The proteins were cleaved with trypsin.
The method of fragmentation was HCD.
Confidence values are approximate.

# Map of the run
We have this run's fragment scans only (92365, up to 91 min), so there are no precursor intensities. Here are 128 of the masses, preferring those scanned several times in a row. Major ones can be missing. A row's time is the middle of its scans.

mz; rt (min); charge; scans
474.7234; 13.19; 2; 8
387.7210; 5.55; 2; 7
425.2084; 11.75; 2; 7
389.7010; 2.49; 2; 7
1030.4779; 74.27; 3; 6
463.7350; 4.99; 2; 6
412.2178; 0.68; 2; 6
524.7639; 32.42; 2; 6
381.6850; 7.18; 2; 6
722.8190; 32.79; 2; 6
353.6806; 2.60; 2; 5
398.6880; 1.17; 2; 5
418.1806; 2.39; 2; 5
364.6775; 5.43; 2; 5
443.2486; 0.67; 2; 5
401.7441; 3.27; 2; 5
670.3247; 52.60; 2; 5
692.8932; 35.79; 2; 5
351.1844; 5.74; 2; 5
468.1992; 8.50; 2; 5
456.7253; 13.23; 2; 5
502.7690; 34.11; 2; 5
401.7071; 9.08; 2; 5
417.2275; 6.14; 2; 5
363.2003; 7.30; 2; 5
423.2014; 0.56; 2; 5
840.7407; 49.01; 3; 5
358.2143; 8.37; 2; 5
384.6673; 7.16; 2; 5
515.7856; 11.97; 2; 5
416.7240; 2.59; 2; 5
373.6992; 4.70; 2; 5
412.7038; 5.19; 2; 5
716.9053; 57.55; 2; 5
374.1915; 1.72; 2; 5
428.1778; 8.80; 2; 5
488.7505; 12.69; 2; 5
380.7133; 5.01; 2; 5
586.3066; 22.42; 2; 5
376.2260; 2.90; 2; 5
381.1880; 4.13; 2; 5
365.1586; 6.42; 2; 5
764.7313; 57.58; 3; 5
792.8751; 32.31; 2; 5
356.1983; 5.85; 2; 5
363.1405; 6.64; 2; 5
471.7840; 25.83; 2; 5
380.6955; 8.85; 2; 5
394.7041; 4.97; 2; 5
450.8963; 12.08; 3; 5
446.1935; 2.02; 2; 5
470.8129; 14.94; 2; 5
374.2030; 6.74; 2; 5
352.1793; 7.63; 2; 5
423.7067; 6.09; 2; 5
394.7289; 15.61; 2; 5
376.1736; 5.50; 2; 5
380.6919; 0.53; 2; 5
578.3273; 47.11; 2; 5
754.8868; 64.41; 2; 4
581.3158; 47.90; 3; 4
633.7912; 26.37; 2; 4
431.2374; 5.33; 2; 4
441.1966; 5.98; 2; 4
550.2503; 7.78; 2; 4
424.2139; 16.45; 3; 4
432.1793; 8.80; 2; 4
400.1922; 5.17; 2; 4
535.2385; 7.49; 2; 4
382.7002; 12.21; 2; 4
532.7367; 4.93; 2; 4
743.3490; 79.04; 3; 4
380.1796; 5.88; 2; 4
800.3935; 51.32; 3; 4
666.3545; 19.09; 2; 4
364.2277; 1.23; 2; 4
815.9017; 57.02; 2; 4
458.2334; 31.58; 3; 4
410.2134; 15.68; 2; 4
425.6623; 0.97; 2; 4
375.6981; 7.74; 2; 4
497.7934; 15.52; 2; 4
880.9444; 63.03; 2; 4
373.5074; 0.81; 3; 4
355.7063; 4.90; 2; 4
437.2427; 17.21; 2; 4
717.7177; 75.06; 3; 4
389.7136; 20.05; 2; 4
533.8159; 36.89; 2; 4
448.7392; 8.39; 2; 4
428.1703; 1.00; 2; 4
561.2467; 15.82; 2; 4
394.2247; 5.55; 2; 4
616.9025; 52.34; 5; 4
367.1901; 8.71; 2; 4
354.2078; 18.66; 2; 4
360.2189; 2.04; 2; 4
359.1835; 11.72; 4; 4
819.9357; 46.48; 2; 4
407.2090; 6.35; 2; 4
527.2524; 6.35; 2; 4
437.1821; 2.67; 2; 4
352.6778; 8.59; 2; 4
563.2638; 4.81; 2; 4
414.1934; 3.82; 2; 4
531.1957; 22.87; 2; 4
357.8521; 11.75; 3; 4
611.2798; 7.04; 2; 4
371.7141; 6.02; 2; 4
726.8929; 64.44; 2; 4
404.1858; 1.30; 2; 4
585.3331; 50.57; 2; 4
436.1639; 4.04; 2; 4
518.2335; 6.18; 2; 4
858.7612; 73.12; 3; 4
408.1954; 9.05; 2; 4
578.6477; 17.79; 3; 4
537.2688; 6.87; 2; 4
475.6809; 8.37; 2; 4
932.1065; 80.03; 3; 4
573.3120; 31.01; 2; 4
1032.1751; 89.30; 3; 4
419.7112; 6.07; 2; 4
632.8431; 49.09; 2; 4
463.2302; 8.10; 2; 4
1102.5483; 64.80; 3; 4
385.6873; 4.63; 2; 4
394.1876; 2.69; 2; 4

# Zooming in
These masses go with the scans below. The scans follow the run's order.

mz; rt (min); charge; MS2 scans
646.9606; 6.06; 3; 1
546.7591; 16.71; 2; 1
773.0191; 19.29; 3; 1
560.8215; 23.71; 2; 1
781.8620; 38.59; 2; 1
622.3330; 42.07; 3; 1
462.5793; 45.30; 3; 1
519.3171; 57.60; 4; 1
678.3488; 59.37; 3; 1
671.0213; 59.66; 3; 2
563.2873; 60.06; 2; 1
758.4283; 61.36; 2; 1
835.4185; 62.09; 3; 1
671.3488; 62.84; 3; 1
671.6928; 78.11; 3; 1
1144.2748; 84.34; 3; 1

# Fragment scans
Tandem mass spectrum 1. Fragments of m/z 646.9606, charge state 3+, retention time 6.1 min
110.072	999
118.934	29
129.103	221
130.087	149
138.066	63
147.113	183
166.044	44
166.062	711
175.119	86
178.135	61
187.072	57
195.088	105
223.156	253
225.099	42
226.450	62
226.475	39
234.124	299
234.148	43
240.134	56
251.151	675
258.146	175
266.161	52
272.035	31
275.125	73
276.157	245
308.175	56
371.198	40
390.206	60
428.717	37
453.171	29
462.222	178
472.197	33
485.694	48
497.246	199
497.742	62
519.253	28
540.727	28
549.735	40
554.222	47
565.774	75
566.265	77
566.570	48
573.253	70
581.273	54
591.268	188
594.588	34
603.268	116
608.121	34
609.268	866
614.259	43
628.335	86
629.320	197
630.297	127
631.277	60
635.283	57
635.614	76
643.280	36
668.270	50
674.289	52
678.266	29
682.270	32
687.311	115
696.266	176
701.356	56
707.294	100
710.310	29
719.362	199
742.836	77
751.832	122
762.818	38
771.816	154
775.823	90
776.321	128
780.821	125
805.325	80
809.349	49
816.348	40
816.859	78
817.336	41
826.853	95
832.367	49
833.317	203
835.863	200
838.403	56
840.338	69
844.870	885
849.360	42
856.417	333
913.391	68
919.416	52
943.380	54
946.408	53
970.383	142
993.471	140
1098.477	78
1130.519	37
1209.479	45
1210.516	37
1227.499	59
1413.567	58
Annotation: 110.072 = Imm-H, 844.870 = y15(2+), 609.268 = y16(3+), 251.151 = b2, 856.417 = y7, 223.156 = a2, 276.157 = y2, 129.103 = y1-18, 835.863 = y15-18(2+), 719.362 = y6, 497.246 = y8(2+), 591.268 = y5, 147.113 = y1, 462.222 = y4, 258.146 = y2-18, 130.087 = y1-17, 993.471 = y8, 630.297 = y10(2+), 751.832 = y13(2+), 687.311 = y12(2+), 195.088 = internal-HG, 566.265 = b5, 742.836 = y13-18(2+), 565.774 = y9(2+), 275.125 = internal-HH, 573.253 = y5-18, 913.391 = y16(2+), 187.072 = internal-GE, 701.356 = y6-18, 838.403 = y7-18, 308.175 = b3, 946.408 = b9, 266.161 = internal-HK, 809.349 = b8, 832.367 = b15(2+), 816.348 = y14(2+), 1130.519 = y9, 428.717 = y7(2+), 453.171 = internal-HGEE
Putative peptide: IHGEEGGEHHHKEGEEK
How sure: 0.99

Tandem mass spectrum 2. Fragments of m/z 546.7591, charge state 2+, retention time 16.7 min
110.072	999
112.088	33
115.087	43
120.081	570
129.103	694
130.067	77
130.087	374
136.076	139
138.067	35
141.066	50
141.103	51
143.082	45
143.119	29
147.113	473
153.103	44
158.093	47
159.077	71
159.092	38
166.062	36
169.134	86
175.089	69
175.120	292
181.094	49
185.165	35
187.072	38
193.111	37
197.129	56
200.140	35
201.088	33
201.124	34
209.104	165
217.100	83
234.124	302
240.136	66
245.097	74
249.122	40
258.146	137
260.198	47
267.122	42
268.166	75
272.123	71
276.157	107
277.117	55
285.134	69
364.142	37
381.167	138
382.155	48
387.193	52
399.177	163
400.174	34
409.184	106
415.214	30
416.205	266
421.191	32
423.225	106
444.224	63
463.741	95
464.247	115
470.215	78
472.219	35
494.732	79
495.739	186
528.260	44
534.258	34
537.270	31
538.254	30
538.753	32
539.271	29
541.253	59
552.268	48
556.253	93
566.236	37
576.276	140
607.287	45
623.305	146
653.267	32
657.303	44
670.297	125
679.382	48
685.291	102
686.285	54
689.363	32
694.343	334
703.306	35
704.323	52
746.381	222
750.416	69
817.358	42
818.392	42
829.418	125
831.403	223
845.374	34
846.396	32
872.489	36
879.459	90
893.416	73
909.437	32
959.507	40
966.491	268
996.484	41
Annotation: 110.072 = Imm-H, 129.103 = y1-18, 120.081 = Imm-F, 147.113 = y1, 130.087 = y1-17, 694.343 = y6, 234.124 = a2, 416.205 = y7(2+), 831.403 = y7, 209.104 = internal-HA, 399.177 = b3, 623.305 = y5, 381.167 = b3-18, 258.146 = y2-18, 670.297 = b6, 276.157 = y2, 409.184 = b7(2+), 423.225 = y3, 470.215 = b4, 272.123 = internal-AAE, 285.134 = internal-FH, 541.253 = b5, 277.117 = internal-EF, 382.155 = b3-17, 552.268 = y4, 143.082 = internal-AA, 115.087 = internal-AA-28, 817.358 = b7, 249.122 = internal-EF-28, 534.258 = y4-18, 201.088 = internal-AE, 653.267 = b6-17
Putative peptide: NFHAAEFEK
How sure: 0.99

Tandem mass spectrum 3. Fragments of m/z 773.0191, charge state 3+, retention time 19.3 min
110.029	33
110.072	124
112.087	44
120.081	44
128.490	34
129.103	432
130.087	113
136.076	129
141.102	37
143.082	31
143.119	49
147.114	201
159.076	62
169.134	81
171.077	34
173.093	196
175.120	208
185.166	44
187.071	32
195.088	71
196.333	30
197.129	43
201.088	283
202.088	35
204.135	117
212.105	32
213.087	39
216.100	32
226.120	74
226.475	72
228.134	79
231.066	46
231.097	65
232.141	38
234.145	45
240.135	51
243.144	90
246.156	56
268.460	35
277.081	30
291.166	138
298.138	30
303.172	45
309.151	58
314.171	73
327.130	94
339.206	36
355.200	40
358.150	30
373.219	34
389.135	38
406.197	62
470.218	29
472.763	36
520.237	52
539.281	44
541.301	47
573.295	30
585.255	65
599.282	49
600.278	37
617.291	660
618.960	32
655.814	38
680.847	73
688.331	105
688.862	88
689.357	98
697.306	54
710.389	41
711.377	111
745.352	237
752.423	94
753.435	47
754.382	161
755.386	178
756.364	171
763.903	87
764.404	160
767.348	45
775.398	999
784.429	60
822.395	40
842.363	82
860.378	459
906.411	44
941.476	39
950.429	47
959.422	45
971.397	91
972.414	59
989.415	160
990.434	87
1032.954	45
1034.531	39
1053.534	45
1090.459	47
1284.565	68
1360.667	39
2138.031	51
Annotation: none made
Putative peptide: no confident match

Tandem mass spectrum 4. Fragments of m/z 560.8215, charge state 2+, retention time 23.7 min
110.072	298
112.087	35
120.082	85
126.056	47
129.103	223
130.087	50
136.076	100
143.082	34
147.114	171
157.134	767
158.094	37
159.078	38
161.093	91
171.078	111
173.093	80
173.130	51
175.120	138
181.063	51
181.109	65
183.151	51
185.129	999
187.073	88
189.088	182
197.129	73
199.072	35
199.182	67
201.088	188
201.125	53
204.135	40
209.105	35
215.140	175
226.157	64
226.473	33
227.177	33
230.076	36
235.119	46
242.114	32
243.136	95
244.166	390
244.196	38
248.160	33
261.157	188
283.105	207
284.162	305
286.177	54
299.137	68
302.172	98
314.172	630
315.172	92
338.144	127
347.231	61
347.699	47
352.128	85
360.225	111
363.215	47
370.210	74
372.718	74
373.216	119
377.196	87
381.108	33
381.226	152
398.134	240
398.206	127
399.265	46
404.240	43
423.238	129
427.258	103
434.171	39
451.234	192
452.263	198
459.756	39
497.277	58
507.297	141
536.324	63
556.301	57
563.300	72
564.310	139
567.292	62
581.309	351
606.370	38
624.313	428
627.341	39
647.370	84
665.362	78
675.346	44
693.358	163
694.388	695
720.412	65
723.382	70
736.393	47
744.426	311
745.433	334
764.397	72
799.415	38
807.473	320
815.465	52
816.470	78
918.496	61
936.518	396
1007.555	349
Annotation: 185.129 = b2, 157.134 = a2, 694.388 = y6, 314.172 = b3, 936.518 = y8, 244.166 = y2, 581.309 = y5, 1007.555 = y9, 807.473 = y7, 110.072 = Imm-H, 129.103 = y1-18, 452.263 = y4, 451.234 = internal-LEAH, 201.088 = internal-AE, 215.140 = internal-EI-28, 147.114 = y1, 381.226 = y3, 338.144 = internal-EAH, 427.258 = b4, 243.136 = internal-EI, 173.093 = internal-AE-28, 563.300 = y5-18, 199.182 = internal-IL-28, 181.109 = internal-AH-28, 226.157 = y2-18, 286.177 = a3, 130.087 = y1-17, 363.215 = y3-18, 347.699 = y6(2+), 235.119 = internal-HP, 399.265 = a4, 404.240 = y7(2+), 459.756 = y8-18(2+), 209.105 = internal-AH, 227.177 = internal-IL
Putative peptide: IAEILEAHPK
How sure: 0.99

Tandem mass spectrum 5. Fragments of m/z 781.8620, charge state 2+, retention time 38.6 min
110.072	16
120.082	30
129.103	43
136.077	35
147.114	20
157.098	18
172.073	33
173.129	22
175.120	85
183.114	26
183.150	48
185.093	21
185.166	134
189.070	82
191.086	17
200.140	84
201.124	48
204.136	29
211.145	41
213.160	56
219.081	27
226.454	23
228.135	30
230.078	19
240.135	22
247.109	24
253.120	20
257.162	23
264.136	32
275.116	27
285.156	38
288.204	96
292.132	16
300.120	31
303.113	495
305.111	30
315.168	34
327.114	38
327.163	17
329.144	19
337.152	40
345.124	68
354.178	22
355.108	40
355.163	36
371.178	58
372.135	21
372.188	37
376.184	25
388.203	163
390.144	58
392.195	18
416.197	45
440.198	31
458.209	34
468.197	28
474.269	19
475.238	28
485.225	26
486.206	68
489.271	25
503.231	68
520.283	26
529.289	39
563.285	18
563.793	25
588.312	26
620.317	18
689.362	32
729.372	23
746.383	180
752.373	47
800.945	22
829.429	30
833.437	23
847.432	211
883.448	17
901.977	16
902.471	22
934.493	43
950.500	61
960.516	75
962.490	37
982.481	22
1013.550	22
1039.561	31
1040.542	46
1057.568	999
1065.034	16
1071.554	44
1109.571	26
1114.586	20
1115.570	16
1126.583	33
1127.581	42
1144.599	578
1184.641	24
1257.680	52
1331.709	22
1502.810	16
Annotation: 129.103 = y1-18, 136.077 = Imm-Y, 264.136 = a2, 120.082 = Imm-F, 204.136 = y2, 376.184 = y4, 489.271 = y5, 982.481 = y10, 147.114 = y1, 620.317 = y6, 292.132 = b2
Putative peptide: QYTSTGSAFMIGDGK
How sure: 0.55
Probable second peptide in the scan: MGNISPLTGTNGEIR (2+, m/z 780.40): 175.120 = y1, 189.070 = b2, 288.204 = y2, 303.113 = b3, 416.197 = b4, 474.269 = y4, 503.231 = b5, 588.312 = y5, 689.362 = y6, 746.383 = y7, 847.432 = y8, 960.516 = y9, 1057.568 = y10, 1144.599 = y11

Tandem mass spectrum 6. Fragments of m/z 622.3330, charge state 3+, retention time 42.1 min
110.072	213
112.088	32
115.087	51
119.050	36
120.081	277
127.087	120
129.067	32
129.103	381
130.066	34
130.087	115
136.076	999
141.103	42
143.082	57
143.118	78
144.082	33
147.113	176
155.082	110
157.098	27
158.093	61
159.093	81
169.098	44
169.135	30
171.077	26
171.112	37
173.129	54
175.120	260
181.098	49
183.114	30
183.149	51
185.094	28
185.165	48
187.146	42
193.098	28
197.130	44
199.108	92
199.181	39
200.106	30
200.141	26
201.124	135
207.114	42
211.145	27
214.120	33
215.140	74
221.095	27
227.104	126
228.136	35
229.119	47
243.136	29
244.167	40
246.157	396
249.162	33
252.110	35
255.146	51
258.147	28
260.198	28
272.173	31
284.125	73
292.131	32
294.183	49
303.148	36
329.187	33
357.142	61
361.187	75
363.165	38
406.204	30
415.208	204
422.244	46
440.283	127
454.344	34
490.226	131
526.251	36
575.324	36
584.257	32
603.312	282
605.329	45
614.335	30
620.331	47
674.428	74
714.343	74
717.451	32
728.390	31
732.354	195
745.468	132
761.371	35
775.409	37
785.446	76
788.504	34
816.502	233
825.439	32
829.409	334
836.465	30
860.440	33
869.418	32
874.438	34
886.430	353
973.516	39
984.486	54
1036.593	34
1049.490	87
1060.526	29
Annotation: 136.076 = Imm-Y, 246.157 = y2, 886.430 = y8, 829.409 = y7, 603.312 = y5, 175.120 = y1, 816.502 = b8, 415.208 = y7(2+), 732.354 = y6, 745.468 = b7, 490.226 = y4, 227.104 = internal-PE, 127.087 = internal-GP-28, 155.082 = internal-GP, 199.108 = internal-PE-28, 1049.490 = y9, 361.187 = y3, 674.428 = b6, 714.343 = y6-18, 215.140 = internal-EL-28, 284.125 = internal-GPE, 158.093 = y1-17, 143.082 = internal-AA, 115.087 = internal-AA-28, 181.098 = y3(2+), 454.344 = b4, 1036.593 = b10, 788.504 = a8, 860.440 = y16-17(2+), 584.257 = internal-PELED, 129.067 = internal-GA, 112.088 = Imm-R-17, 292.131 = internal-YGA, 169.135 = b3-18(2+), 406.204 = y7-18(2+), 200.106 = internal-GAA, 243.136 = internal-EL, 193.098 = internal-YG-28, 221.095 = internal-YG
Putative peptide: KILVYGAAYGPELEDAR
How sure: 0.99

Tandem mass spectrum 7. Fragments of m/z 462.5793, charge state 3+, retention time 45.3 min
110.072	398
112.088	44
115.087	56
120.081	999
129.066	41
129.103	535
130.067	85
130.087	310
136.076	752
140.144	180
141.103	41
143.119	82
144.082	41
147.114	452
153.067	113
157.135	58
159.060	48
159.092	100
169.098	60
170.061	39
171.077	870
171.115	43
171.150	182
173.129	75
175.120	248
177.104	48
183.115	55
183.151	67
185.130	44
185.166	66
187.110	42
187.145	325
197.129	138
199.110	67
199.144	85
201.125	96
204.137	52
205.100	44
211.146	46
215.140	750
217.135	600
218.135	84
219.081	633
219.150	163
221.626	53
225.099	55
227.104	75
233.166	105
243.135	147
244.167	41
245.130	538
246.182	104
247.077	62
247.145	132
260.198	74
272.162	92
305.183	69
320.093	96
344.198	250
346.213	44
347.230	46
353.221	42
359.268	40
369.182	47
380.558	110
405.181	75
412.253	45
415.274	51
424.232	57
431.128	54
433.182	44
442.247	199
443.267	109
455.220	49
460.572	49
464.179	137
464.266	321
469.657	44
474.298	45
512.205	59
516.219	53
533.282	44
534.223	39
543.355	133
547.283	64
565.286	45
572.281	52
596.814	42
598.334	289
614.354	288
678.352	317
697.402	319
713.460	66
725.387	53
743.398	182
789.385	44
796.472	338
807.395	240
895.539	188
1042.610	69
Annotation: 120.081 = Imm-F, 219.081 = a2, 129.103 = y1-18, 147.114 = y1, 110.072 = Imm-H, 796.472 = y8, 697.402 = y7, 130.087 = y1-17, 598.334 = y6, 344.198 = internal-PFV, 442.247 = y4, 895.539 = y9, 380.558 = y11(3+), 443.267 = internal-PFVV, 201.125 = y2-17, 1042.610 = y10, 305.183 = y3, 247.077 = b2, 424.232 = y4-18, 221.626 = y4(2+), 346.213 = internal-FVV
Putative peptide: DMPFVVVGVHSAK
How sure: 0.99

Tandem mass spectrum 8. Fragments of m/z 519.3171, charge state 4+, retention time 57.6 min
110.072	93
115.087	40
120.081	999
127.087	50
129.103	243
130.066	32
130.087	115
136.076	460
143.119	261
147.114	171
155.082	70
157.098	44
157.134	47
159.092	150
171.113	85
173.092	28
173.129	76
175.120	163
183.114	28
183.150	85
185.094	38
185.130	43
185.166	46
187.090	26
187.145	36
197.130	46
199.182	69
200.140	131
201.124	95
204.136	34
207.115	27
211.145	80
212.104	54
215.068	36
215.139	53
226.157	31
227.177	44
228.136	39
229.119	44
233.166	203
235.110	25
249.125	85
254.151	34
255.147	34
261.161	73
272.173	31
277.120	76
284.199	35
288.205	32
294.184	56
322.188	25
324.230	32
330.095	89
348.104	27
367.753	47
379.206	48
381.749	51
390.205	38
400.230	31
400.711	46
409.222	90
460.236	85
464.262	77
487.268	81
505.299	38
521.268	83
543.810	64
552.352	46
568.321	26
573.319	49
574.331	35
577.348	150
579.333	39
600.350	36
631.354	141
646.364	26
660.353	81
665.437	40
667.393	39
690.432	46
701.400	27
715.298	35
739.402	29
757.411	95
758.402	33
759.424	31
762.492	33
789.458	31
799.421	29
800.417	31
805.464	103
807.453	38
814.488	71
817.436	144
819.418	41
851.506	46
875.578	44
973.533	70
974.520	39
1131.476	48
Annotation: 129.103 = y1-18, 147.114 = y1, 159.092 = Imm-W, 817.436 = y8, 631.354 = y7, 130.087 = y1-17, 409.222 = y8(2+), 183.150 = a2, 487.268 = y10(2+), 211.145 = b2, 973.533 = y10, 543.810 = y11(2+), 381.749 = b7(2+), 400.711 = y8-17(2+), 552.352 = internal-PNIKV, 875.578 = b8, 665.437 = b6, 600.350 = y12(2+), 284.199 = internal-ILG, 574.331 = y6, 204.136 = y2, 762.492 = b7, 324.230 = internal-PLI, 800.417 = y8-17
Putative peptide: LPNIKVPLILGVWGGKGQGK
How sure: 0.99

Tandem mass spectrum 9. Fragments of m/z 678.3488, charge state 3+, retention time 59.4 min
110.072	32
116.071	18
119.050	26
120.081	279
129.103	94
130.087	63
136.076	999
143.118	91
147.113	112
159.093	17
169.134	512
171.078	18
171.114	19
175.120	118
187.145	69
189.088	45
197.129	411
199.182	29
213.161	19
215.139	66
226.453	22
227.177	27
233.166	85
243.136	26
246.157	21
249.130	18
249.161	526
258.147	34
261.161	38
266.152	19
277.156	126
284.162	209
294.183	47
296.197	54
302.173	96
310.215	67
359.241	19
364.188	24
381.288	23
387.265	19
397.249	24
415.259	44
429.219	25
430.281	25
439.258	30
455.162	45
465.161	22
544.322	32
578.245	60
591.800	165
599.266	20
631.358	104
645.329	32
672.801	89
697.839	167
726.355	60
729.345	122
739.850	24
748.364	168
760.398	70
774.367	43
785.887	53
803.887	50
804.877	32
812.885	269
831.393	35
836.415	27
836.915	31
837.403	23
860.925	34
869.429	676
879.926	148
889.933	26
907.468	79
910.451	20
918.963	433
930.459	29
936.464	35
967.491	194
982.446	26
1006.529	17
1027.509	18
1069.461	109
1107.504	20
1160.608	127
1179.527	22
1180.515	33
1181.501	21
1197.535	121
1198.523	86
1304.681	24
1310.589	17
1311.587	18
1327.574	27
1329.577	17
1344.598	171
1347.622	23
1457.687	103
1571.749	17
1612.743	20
Annotation: 869.429 = y16(2+), 169.134 = a2, 918.963 = y17(2+), 197.129 = b2, 120.081 = Imm-F, 812.885 = y15(2+), 967.491 = y18(2+), 748.364 = y14(2+), 697.839 = y13(2+), 1160.608 = y11, 175.120 = y1, 631.358 = y6, 907.468 = y8, 760.398 = y7, 310.215 = internal-PVL, 215.139 = internal-LE-28, 296.197 = b3, 803.887 = y15-18(2+), 544.322 = y5, 645.329 = y18(3+), 439.258 = internal-PVLE, 930.459 = b9, 243.136 = internal-LE, 430.281 = y4, 739.850 = y14-17(2+), 465.161 = internal-ETPD[Cation:Na], 246.157 = y2, 910.451 = y17-17(2+), 213.161 = internal-VL, 359.241 = y3, 1027.509 = b10, 1006.529 = y9
Putative peptide: VPVLETPDGPVFESNAIAR, carrying a sodium ion in place of a proton (+21.982 Da) at an undetermined site
How sure: 0.90

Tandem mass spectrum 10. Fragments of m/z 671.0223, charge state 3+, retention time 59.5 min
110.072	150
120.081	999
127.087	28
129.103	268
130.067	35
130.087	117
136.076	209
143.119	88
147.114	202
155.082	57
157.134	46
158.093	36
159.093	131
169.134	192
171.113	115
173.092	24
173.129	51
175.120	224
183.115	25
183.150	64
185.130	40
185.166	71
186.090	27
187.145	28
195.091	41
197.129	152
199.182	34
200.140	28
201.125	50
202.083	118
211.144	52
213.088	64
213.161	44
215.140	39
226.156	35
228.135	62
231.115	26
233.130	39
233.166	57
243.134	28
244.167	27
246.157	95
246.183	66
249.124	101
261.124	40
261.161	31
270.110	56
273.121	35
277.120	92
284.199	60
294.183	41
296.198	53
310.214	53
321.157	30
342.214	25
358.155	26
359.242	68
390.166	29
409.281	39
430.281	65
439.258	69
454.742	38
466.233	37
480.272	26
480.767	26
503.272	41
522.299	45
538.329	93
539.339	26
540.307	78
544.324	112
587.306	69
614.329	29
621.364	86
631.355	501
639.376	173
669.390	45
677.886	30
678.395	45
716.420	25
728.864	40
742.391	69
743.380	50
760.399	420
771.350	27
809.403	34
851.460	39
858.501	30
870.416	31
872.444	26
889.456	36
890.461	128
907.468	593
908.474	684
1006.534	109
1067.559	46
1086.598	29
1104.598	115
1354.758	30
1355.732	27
Relative to scan 9, the neutral mass is about 21.98 Da lighter. Shared peaks include that scan's y2, y3, y4, y5, y6, y7, y8 and y9. Moved by the same mass: scan 9's b9 to 908.474.
Annotation: 120.081 = Imm-F, 908.474 = b9, 907.468 = y8, 631.355 = y6, 760.399 = y7, 175.120 = y1, 169.134 = a2, 639.376 = b6, 197.129 = b2, 890.461 = b9-18, 202.083 = internal-SN, 1104.598 = b11, 544.324 = y5, 1006.534 = y9, 249.124 = internal-FE-28, 246.157 = y2, 538.329 = b5, 277.120 = internal-FE, 621.364 = b6-18, 540.307 = internal-PVLET, 185.166 = internal-VL-28, 742.391 = y7-18, 439.258 = internal-PVLE, 359.242 = y3, 430.281 = y4, 213.088 = internal-PD, 155.082 = internal-GP, 270.110 = internal-PDG, 296.198 = b3, 310.214 = internal-PVL, 157.134 = internal-AI-28, 213.161 = internal-VL, 185.130 = internal-AI, 728.864 = y14-17(2+), 409.281 = b4, 215.140 = internal-LE-28, 851.460 = b8, 466.233 = internal-PDGPV, 889.456 = y8-18, 158.093 = y1-17, 273.121 = internal-SNA, 1086.598 = b11-18, 614.329 = y6-17, 127.087 = internal-GP-28, 243.134 = internal-LE, 342.214 = y3-17
Putative peptide: VPVLETPDGPVFESNAIAR
How sure: 0.99

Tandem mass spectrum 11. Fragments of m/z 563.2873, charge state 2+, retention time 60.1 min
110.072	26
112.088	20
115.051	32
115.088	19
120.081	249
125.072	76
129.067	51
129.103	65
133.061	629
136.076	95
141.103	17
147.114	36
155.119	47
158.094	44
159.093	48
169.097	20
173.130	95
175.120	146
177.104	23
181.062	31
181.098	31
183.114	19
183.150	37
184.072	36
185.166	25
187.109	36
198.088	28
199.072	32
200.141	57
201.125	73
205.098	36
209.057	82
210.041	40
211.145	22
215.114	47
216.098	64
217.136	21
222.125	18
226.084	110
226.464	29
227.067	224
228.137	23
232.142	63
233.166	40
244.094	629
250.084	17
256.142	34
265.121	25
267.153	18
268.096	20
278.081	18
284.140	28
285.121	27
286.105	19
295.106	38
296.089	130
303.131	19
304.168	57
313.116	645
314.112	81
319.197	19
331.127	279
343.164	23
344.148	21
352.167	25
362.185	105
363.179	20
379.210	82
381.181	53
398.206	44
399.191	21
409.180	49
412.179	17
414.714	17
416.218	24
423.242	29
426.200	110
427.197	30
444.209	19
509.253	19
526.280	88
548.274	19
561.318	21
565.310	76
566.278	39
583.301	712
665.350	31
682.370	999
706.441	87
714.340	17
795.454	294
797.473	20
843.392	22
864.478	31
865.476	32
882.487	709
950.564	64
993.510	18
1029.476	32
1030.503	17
Annotation: 682.370 = y6, 583.301 = y5, 882.487 = y8, 313.116 = b3-18, 244.094 = b2, 795.454 = y7, 331.127 = b3, 120.081 = Imm-F, 227.067 = b2-17, 175.120 = y1, 226.084 = b2-18, 426.200 = b4-18, 362.185 = y3-17, 173.130 = internal-SI-28, 526.280 = y4, 379.210 = y3, 201.125 = internal-SI, 216.098 = a2, 232.142 = y2, 304.168 = internal-VGF, 215.114 = y2-17, 158.094 = y1-17, 566.278 = y5-17, 205.098 = internal-GF, 865.476 = y8-18+i, 864.478 = y8-18, 665.350 = y6-17, 352.167 = internal-GFF, 416.218 = a4, 177.104 = internal-GF-28, 112.088 = Imm-R-17, 444.209 = b4, 509.253 = y4-17, 303.131 = a3, 183.114 = internal-SI-18, 993.510 = y9-17
Putative peptide: DQSIVGFFGR
How sure: 0.99

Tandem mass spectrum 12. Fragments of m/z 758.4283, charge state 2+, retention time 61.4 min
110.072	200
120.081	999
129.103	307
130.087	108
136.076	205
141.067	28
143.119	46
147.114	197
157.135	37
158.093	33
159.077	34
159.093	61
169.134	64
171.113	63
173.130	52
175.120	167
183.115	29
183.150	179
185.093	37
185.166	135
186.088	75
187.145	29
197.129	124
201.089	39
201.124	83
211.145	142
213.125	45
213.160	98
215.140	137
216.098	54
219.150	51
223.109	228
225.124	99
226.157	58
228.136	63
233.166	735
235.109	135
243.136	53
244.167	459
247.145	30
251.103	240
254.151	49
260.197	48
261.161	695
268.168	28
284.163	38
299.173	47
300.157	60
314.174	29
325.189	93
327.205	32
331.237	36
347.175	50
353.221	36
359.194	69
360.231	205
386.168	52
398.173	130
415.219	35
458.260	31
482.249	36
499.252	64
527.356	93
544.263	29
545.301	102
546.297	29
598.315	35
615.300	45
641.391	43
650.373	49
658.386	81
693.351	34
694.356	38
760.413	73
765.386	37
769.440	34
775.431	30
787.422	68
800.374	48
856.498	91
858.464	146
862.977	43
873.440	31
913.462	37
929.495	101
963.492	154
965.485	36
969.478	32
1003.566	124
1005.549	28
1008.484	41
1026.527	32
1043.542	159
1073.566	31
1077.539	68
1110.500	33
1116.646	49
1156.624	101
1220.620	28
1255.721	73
Annotation: 120.081 = Imm-F, 233.166 = a2, 261.161 = b2, 244.167 = y2, 129.103 = y1-18, 360.231 = b3, 147.114 = y1, 1043.542 = y10, 215.140 = internal-EL-28, 185.166 = internal-IV-28, 130.087 = y1-17, 545.301 = y5, 929.495 = y9, 1156.624 = y11, 225.124 = internal-EL-18, 213.160 = internal-IV, 201.124 = internal-LS, 186.088 = internal-NA, 359.194 = y3, 787.422 = y7, 228.136 = internal-LN, 226.157 = y2-18, 243.136 = internal-EL, 386.168 = internal-NAAE, 173.130 = internal-LS-28, 299.173 = internal-LNA, 201.089 = internal-AE, 415.219 = internal-LSVD, 158.093 = internal-NA-28, 327.205 = internal-VLN, 458.260 = y4, 183.115 = internal-LS-18, 314.174 = internal-AEL
Putative peptide: FIVLNAAELSVDPK
How sure: 0.99

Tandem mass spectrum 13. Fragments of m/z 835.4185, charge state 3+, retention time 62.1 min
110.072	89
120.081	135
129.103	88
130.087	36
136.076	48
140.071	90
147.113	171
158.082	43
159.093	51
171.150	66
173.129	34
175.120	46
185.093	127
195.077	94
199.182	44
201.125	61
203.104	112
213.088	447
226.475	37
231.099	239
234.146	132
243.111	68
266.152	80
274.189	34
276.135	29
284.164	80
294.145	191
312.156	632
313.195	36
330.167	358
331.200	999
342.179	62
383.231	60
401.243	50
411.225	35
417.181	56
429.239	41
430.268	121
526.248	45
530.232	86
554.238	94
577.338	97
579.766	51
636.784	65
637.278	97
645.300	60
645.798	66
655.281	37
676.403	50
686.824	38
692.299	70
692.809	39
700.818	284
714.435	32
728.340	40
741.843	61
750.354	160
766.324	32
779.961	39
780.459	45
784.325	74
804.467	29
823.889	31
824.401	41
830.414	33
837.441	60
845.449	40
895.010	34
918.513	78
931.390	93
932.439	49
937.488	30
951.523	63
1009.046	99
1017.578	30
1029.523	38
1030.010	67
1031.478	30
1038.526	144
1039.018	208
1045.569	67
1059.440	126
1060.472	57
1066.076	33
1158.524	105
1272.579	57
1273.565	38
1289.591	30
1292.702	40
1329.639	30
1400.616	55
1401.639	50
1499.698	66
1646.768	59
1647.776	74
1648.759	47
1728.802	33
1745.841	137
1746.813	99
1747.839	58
Annotation: 331.200 = y3, 312.156 = b3-18, 213.088 = b2-18, 330.167 = b3, 231.099 = b2, 147.113 = y1, 1038.526 = y18(2+), 120.081 = Imm-F, 234.146 = y2, 185.093 = internal-PS, 430.268 = y4, 203.104 = a2, 577.338 = y5, 554.238 = internal-PGFDH, 110.072 = Imm-H, 129.103 = y1-18, 266.152 = internal-VPS-18, 284.164 = internal-VPS, 918.513 = y8, 243.111 = internal-NQ, 1030.010 = y18-17(2+), 342.179 = internal-QVN, 201.125 = internal-TV, 417.181 = internal-PGFD, 401.243 = a4, 676.403 = y6, 429.239 = b4, 1292.702 = y11, 1029.523 = y18-18(2+), 130.087 = y1-17, 411.225 = b4-18, 173.129 = internal-TV-28, 1017.578 = y9, 276.135 = internal-FQ, 804.467 = y7
Putative peptide: ETVVPGFDHTEFQVNQVFVPSK
How sure: 0.99

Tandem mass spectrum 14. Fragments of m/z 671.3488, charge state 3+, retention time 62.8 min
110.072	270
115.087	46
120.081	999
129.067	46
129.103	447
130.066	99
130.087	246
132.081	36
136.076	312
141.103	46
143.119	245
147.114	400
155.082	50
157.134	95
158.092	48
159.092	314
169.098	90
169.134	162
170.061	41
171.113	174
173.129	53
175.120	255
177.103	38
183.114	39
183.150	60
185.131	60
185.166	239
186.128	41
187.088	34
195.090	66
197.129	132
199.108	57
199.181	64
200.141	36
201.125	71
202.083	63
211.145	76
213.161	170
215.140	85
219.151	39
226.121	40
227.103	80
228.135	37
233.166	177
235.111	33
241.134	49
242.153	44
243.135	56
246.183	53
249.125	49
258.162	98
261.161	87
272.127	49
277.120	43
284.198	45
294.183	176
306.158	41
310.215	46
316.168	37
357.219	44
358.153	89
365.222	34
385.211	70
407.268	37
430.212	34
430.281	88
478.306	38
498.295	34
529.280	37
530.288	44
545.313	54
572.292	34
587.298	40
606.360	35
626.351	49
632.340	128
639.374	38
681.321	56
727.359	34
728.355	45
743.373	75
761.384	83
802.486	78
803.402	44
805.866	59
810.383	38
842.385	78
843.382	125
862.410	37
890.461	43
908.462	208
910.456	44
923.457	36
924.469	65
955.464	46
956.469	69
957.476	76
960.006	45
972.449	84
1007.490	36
Against scan 10, the neutral mass is about 0.98 Da heavier. Recurring here: that scan's b2, b6, y1 and y4. Shifted by that mass: that scan's y6 to 632.340, y7 to 761.384.
Annotation: 120.081 = Imm-F, 175.120 = y1, 169.134 = a2, 197.129 = b2, 632.340 = y6, 430.281 = y4, 761.384 = y7, 743.373 = y7-18, 158.092 = y1-17, 310.215 = internal-PVL, 890.461 = b9-18, 639.374 = b6, 572.292 = y11-18(2+)
Putative peptide: VPVLETPDGPVFESN[Deamidated]AIAR
How sure: 0.90

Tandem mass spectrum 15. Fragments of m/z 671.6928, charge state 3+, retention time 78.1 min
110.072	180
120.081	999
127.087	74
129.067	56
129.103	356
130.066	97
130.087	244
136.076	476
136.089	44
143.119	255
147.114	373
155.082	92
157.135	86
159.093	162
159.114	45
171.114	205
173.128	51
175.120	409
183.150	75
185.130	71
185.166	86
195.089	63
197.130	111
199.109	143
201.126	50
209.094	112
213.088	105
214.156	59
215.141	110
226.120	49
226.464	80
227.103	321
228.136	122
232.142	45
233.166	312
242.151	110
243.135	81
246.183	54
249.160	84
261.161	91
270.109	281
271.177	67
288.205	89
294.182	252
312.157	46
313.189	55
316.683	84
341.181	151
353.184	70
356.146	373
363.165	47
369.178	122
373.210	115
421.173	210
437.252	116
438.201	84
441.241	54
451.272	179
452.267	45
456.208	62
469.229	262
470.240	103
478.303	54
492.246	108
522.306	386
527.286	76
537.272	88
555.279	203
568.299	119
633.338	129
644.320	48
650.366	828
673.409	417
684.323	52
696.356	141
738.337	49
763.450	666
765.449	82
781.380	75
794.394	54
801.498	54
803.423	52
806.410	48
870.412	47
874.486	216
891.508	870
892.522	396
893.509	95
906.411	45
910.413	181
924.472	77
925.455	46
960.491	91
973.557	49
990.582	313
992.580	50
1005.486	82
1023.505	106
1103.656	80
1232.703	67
Annotation: 891.508 = y7, 650.366 = y5, 763.450 = y6, 136.076 = Imm-Y, 175.120 = y1, 522.306 = y4, 356.146 = internal-PEE, 990.582 = y8, 270.109 = b3, 469.229 = internal-PEEL, 874.486 = y7-17, 555.279 = b6, 910.413 = b9, 451.272 = y3, 341.181 = a4, 696.356 = internal-PEELVQ, 633.338 = y5-17, 369.178 = b4, 568.299 = internal-PEELV, 1023.505 = b10, 155.082 = b2, 288.205 = y2, 537.272 = b6-18, 438.201 = b5-18, 1005.486 = b10-18, 1103.656 = y9, 527.286 = a6, 781.380 = b8, 127.087 = a2, 271.177 = y2-17, 1232.703 = y10, 456.208 = b5, 313.189 = internal-IQA, 973.557 = y8-17, 363.165 = internal-QAY, 312.157 = internal-PDV
Putative peptide: GPDVSVPEELVQIQAYLR
How sure: 0.99

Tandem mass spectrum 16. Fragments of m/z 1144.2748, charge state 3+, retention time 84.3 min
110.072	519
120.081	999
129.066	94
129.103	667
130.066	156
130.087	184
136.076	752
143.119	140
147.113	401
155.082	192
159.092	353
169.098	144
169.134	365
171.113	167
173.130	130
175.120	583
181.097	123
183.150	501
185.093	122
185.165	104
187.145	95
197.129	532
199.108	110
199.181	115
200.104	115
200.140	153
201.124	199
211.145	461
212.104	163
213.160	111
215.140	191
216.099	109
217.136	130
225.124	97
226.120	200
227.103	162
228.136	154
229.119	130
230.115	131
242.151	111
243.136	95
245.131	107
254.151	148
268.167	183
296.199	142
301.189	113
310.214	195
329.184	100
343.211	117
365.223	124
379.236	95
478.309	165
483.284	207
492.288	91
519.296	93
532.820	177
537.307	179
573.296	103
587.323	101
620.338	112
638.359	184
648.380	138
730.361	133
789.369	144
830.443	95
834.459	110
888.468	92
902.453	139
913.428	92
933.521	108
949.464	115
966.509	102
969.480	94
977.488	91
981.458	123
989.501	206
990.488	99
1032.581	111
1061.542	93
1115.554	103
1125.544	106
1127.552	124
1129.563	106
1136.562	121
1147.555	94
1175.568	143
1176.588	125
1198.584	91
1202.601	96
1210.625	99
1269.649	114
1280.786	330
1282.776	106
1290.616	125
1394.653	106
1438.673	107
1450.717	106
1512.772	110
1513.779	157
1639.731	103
Annotation: 120.081 = Imm-F, 136.076 = Imm-Y, 175.120 = y1, 159.092 = Imm-W, 1280.786 = b12, 483.284 = b9-18(2+), 989.501 = y9, 310.214 = internal-VPI, 268.167 = internal-PAV, 532.820 = b10-18(2+), 789.369 = y7, 1175.568 = y10, 296.199 = internal-VVP, 902.453 = y8, 1290.616 = y11, 343.211 = y3, 1125.544 = y20(2+), 573.296 = y5, 1639.731 = y14, 587.323 = b5, 492.288 = b9(2+)
Putative peptide: YRPAVPIVSVVVPVLTTDSFDWSITDETPAR
How sure: 0.90

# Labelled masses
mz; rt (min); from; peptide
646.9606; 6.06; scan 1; IHGEEGGEHHHKEGEEK
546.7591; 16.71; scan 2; NFHAAEFEK
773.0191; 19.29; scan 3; unknown
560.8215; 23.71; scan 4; IAEILEAHPK
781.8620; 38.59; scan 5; QYTSTGSAFMIGDGK (uncertain)
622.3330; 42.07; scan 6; KILVYGAAYGPELEDAR
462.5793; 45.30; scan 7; DMPFVVVGVHSAK
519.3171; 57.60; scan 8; LPNIKVPLILGVWGGKGQGK
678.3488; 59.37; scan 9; VPVLETPDGPVFESNAIAR and a sodium ion in place of a proton (+21.982 Da), position not fixed by the fragments
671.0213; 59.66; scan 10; VPVLETPDGPVFESNAIAR
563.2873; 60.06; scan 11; DQSIVGFFGR
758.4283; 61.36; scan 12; FIVLNAAELSVDPK
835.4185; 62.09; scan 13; ETVVPGFDHTEFQVNQVFVPSK
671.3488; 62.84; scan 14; VPVLETPDGPVFESN[Deamidated]AIAR
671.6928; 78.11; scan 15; GPDVSVPEELVQIQAYLR
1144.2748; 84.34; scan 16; YRPAVPIVSVVVPVLTTDSFDWSITDETPAR